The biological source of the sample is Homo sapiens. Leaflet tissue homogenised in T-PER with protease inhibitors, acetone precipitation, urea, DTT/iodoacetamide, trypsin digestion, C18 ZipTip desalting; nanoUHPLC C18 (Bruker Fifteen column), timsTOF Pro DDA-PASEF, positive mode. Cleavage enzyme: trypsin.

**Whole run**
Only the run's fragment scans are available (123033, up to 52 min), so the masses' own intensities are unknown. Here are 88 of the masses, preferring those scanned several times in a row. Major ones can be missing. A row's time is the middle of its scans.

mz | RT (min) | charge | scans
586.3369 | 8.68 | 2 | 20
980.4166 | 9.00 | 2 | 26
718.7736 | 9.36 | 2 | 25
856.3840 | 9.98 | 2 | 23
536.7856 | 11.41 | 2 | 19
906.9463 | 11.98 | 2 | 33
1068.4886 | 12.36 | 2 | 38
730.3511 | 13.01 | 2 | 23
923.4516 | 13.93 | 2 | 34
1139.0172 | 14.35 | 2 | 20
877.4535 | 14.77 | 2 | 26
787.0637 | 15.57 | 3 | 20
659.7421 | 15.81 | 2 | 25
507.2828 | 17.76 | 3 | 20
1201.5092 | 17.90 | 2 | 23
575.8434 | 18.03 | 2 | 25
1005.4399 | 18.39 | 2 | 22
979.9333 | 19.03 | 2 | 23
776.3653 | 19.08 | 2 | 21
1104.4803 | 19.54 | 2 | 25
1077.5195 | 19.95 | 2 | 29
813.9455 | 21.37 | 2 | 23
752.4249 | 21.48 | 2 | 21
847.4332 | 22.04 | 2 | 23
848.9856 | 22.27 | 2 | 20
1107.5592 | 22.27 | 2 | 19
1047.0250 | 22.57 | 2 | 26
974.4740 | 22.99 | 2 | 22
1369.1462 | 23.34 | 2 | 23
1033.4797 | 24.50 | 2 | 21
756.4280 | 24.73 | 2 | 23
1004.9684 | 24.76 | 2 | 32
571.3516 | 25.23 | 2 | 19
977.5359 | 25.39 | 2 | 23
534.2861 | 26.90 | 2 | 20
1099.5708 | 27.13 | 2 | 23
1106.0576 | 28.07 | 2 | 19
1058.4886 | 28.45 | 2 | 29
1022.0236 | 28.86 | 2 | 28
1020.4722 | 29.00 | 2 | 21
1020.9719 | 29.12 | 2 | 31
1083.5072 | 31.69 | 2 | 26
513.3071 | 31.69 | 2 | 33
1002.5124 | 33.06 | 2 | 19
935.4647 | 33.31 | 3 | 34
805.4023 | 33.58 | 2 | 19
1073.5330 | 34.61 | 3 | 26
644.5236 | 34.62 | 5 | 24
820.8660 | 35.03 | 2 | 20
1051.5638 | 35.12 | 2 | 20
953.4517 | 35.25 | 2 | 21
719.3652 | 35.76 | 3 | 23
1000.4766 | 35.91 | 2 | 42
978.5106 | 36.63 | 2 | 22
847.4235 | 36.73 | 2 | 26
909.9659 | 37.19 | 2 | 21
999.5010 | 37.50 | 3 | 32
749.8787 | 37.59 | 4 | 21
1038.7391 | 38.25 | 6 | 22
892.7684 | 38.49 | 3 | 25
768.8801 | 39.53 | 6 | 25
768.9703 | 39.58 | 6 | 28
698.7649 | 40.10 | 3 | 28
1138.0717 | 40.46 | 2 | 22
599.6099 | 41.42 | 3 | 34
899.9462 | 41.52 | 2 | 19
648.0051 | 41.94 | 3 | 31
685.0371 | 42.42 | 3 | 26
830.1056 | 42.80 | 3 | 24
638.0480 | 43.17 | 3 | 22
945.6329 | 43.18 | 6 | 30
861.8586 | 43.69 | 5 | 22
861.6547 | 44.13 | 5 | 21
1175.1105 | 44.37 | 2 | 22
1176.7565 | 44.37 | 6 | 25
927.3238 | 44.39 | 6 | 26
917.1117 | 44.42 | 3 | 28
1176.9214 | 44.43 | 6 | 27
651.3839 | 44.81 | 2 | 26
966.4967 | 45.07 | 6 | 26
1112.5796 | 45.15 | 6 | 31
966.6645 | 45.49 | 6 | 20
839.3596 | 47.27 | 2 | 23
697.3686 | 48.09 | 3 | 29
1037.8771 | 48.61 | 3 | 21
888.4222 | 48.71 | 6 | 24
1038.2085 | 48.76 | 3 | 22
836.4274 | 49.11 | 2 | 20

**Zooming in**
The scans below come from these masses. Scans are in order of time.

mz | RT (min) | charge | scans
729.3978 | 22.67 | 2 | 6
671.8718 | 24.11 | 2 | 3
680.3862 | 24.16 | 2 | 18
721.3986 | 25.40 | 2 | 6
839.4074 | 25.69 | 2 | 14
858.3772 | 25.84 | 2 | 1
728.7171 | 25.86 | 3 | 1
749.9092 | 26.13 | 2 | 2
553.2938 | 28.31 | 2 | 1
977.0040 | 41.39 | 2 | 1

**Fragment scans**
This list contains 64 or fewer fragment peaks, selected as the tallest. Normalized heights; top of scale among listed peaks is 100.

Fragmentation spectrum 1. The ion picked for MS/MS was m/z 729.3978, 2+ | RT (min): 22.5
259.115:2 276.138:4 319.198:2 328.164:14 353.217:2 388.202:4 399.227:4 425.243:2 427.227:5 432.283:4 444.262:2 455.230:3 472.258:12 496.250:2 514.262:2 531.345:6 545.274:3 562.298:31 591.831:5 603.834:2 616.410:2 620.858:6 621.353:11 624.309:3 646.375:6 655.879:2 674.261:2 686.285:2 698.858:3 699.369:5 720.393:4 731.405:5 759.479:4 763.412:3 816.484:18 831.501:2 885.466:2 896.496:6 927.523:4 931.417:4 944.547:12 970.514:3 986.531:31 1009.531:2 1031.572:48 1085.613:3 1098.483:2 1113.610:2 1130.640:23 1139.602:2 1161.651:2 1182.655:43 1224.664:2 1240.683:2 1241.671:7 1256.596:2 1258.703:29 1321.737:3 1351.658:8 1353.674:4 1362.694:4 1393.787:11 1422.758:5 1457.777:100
Assigned peaks: no assignments
Match: no confident match

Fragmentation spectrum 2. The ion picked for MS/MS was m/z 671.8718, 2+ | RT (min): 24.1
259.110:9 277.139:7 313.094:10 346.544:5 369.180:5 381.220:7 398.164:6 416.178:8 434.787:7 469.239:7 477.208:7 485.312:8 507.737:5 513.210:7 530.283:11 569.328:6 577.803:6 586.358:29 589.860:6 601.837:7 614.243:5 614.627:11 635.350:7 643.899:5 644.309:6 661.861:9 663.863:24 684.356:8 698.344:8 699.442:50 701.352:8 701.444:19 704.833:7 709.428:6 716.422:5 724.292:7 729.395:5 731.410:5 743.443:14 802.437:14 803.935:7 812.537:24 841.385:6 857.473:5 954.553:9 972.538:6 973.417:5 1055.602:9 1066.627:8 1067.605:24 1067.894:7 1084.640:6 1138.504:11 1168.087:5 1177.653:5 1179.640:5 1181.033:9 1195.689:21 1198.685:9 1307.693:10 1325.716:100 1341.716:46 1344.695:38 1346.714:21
Assigned peaks: 259.110 [b2+], 485.312 [y4+], 513.210 [b5-H2O+], 569.328 [y5-NH3+], 586.358 [y5+], 644.309 [b6+], 699.442 [y6+], 812.537 [y7+], 1066.627 [y10-H2O+], 1067.605 [y10-NH3+], 1084.640 [y10+], 1177.653 [y11-H2O+], 1195.689 [y11+]
Match: FQ(-nh3)NSAILTIQPK (0.70) or anything else (0.30)

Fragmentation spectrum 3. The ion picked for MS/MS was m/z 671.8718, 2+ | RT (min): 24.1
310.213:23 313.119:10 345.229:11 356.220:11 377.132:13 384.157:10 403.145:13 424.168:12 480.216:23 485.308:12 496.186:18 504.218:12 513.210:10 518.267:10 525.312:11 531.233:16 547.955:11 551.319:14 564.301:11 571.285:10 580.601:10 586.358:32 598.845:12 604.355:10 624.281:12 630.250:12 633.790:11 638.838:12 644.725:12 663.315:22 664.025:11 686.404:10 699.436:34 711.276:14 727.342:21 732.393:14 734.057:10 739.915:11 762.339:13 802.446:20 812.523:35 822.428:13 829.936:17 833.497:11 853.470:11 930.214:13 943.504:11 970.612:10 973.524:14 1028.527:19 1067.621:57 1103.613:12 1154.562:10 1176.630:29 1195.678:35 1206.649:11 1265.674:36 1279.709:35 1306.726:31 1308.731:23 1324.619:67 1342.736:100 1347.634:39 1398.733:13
Assigned peaks: 485.308 [y4+], 513.210 [b5-H2O+], 525.312 [y10-H2O++], 586.358 [y5+], 699.436 [y6+], 812.523 [y7+], 970.612 [y9+], 1067.621 [y10+], 1195.678 [y11+], 1342.736 [precursor+]
Match: FQN(-nh3)SAILTIQPK (0.70) or anything else (0.30)

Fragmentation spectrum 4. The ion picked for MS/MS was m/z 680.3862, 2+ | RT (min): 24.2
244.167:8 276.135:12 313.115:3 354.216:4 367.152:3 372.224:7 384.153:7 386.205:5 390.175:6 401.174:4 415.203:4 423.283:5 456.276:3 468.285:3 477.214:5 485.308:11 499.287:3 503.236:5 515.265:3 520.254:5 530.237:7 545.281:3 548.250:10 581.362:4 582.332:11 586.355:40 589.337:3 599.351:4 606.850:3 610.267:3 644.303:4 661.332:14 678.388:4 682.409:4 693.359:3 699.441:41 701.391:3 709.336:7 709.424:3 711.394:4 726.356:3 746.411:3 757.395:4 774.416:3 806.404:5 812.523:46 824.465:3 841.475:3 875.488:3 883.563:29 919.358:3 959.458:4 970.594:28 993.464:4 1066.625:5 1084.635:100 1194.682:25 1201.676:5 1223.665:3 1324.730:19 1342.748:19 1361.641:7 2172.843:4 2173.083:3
Assigned peaks: 244.167 [y2+], 276.135 [b2+], 354.216 [y3-H2O+], 372.224 [y3+], 386.205 [internal NSAI], 390.175 [b3+], 468.285 [y4-NH3+], 477.214 [b4+], 485.308 [y4+], 520.254 [a5+], 530.237 [b5-H2O+], 548.250 [b5+], 586.355 [y5+], 606.850 [y11++], 644.303 [b6-NH3+], 661.332 [b6+], 682.409 [y6-NH3+], 699.441 [y6+], 757.395 [b7-NH3+], 774.416 [b7+], 812.523 [y7+], 883.563 [y8+], 970.594 [y9+], 1066.625 [y10-H2O+], 1084.635 [y10+], 1194.682 [y11-H2O+]
Match: FQNSAILTIQPK (0.99)

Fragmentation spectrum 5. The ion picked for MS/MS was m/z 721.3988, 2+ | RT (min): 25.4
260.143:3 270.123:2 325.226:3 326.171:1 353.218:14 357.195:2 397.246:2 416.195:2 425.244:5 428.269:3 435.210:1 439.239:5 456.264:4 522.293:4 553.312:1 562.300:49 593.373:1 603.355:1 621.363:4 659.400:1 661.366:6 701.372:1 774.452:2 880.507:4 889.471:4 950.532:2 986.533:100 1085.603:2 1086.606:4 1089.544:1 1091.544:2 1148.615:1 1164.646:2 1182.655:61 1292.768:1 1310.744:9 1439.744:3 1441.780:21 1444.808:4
Assigned peaks: 260.143 [b2+], 325.226 [internal KPV], 326.171 [internal PDL], 357.195 [b3+], 416.195 [internal PGNF], 428.269 [a4+], 439.239 [b4-NH3+], 456.264 [b4+], 522.293 [internal PVPDL], 553.312 [b5+], 562.300 [y5+], 621.363 [internal PVPDLV], 661.366 [y6+], 774.452 [y7+], 880.507 [b8+], 889.471 [y8+], 986.533 [y9+], 1085.603 [y10+], 1148.615 [b11+], 1164.646 [y11-H2O+], 1182.655 [y11+], 1310.744 [y12+], 1441.780 [precursor+]
Match: MKPVPDLVPGNFK (0.99)

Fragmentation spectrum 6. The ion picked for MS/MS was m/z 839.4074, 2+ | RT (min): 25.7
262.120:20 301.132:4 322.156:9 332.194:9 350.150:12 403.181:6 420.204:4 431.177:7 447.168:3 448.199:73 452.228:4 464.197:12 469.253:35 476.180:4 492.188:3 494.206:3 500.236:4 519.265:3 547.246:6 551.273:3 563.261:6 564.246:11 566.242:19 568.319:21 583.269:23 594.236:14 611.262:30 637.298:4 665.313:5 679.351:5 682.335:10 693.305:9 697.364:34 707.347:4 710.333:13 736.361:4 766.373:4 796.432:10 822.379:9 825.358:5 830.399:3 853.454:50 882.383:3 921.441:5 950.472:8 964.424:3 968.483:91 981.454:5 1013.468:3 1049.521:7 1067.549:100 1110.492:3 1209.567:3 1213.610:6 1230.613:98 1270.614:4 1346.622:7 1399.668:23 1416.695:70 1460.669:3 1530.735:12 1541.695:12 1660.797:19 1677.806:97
Assigned peaks: 262.120 [b2+], 301.132 [internal NW], 322.156 [internal WY-CO], 332.194 [y3+], 350.150 [internal WY], 420.204 [a3+], 431.177 [b3-NH3+], 448.199 [b3+], 452.228 [y4-NH3+], 464.197 [internal NWY], 469.253 [y4+], 563.261 [internal NWYV], 564.246 [internal WYVD], 568.319 [y5+], 583.269 [a4+], 594.236 [b4-NH3+], 611.262 [b4+], 679.351 [y6-H2O+], 682.335 [a5+], 693.305 [b5-NH3+], 697.364 [y6+], 710.333 [b5+], 796.432 [y7+], 825.358 [b6+], 830.399 [precursor-H2O++], 853.454 [y8+], 882.383 [b7+], 950.472 [y9-H2O+], 964.424 [b8-NH3+], 968.483 [y9+], 981.454 [b8+], 1067.549 [y10+], 1110.492 [b9+], 1209.567 [b10+], 1230.613 [y11+], 1346.622 [b11+], 1399.668 [y12-NH3+], 1416.695 [y12+], 1460.669 [b12+], 1530.735 [y13+], 1677.806 [precursor+]
Match: FNWYVDGVEVHNAK (0.99)

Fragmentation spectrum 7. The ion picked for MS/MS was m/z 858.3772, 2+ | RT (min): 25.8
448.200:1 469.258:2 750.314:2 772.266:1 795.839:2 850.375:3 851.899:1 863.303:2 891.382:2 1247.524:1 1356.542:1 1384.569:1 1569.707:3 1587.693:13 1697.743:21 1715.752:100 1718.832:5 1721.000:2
Assigned peaks: 448.200 [b3+], 469.258 [y4+], 863.303 [b6+], 1247.524 [b10+], 1384.569 [b11+], 1715.752 [precursor+]
Match: FNWYVDGVEVHNAK with a calcium ion in place of two protons (+37.947 Da); the site is not settled (0.40) or anything else (0.60)

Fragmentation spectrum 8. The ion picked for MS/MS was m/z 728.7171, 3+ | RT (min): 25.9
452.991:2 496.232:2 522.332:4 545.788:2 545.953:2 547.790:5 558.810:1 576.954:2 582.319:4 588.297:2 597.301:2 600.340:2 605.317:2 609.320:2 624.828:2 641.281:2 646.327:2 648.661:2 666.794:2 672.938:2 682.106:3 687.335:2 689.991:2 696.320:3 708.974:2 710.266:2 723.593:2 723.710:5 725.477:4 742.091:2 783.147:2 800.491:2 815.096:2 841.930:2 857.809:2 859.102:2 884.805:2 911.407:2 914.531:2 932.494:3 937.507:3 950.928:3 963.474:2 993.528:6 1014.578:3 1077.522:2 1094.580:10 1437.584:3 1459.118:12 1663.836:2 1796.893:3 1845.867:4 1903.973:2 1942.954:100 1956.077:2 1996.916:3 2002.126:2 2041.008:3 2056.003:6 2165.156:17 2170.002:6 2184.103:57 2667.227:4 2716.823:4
Assigned peaks: 522.332 [y4+], 545.788 [b10++], 547.790 [y10++], 624.828 [b12++], 841.930 [y16++], 963.474 [y18-NH3++], 993.528 [y9+], 1094.580 [y10+], 1942.954 [y18+], 2056.003 [y19+]
Match: KIPYKGGNTMTGDAIDYLVK (0.90)

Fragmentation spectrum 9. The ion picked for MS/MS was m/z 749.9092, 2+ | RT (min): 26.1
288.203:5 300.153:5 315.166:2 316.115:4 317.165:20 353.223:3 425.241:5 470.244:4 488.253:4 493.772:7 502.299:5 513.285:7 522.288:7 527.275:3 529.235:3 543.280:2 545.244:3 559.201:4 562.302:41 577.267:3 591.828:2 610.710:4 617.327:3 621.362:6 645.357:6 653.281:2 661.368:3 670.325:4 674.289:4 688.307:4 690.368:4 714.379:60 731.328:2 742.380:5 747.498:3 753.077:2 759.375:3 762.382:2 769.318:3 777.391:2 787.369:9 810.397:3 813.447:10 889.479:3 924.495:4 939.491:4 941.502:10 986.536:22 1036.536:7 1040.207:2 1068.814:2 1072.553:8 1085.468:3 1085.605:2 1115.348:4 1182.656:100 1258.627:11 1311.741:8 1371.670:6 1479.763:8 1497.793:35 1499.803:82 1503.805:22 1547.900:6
Assigned peaks: 317.165 [b2+], 425.241 [internal VPDL], 493.772 [y9++], 513.285 [b4+], 562.302 [y5+], 591.828 [y11++], 621.362 [internal PVPDLV], 661.368 [y6+], 889.479 [y8+], 986.536 [y9+], 1085.605 [y10+], 1182.656 [y11+]
Match: M(cam)KPVPDLVPGNFK (0.30) or MK(cam)PVPDLVPGNFK (0.30) or (cam)-MKPVPDLVPGNFK (0.15) or anything else (0.25)

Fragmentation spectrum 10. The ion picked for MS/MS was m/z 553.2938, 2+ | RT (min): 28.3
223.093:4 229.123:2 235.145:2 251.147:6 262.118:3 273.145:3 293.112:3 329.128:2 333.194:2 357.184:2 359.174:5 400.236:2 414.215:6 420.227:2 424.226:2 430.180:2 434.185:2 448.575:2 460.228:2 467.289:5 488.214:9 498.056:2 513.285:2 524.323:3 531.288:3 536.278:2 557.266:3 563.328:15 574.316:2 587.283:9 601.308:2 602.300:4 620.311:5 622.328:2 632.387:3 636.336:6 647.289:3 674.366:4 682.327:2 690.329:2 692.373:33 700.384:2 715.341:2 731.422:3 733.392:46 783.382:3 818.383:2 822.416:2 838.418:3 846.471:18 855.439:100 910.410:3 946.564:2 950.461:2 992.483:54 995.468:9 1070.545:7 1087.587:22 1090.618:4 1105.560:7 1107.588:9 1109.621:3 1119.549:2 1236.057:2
Assigned peaks: 251.147 [b2+], 293.112 [internal YE], 414.215 [b3+], 563.328 [y4+], 674.366 [y5-H2O+], 690.329 [b5+], 692.373 [y5+], 838.418 [y6-NH3+], 855.439 [y6+], 992.483 [y7+]
Match: LHYEFLQR (0.98)

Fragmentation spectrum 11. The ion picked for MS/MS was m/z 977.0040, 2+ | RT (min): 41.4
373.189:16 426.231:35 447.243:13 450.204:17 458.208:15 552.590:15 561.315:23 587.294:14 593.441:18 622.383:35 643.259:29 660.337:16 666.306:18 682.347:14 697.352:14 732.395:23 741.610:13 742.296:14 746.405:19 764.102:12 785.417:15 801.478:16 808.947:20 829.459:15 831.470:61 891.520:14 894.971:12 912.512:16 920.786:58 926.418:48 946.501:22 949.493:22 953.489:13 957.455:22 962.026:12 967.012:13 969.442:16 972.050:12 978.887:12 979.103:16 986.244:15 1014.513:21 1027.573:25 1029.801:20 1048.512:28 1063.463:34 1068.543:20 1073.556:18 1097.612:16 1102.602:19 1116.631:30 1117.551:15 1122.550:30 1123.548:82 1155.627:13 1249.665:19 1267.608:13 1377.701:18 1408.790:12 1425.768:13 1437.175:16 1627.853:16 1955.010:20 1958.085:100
Assigned peaks: 732.395 [b6+], 831.470 [b7+], 926.418 [y8+], 1027.573 [b9+], 1122.550 [y10+]
Match: VEKFDLVPVPTNLYGDF (0.60) or anything else (0.40)

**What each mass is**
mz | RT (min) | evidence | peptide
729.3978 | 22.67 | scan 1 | no label
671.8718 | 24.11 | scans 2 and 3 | FQN(-nh3)SAILTIQPK (uncertain)
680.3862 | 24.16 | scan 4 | FQNSAILTIQPK
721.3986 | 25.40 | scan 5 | MKPVPDLVPGNFK
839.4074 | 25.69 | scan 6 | FNWYVDGVEVHNAK
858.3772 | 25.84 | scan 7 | FNWYVDGVEVHNAK with a calcium ion in place of two protons (+37.947 Da) (unlocalised) (only a guess)
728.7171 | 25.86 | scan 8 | KIPYKGGNTMTGDAIDYLVK
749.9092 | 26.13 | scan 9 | M(cam)KPVPDLVPGNFK (only a guess)
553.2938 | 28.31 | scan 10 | LHYEFLQR
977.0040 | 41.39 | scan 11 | VEKFDLVPVPTNLYGDF (uncertain)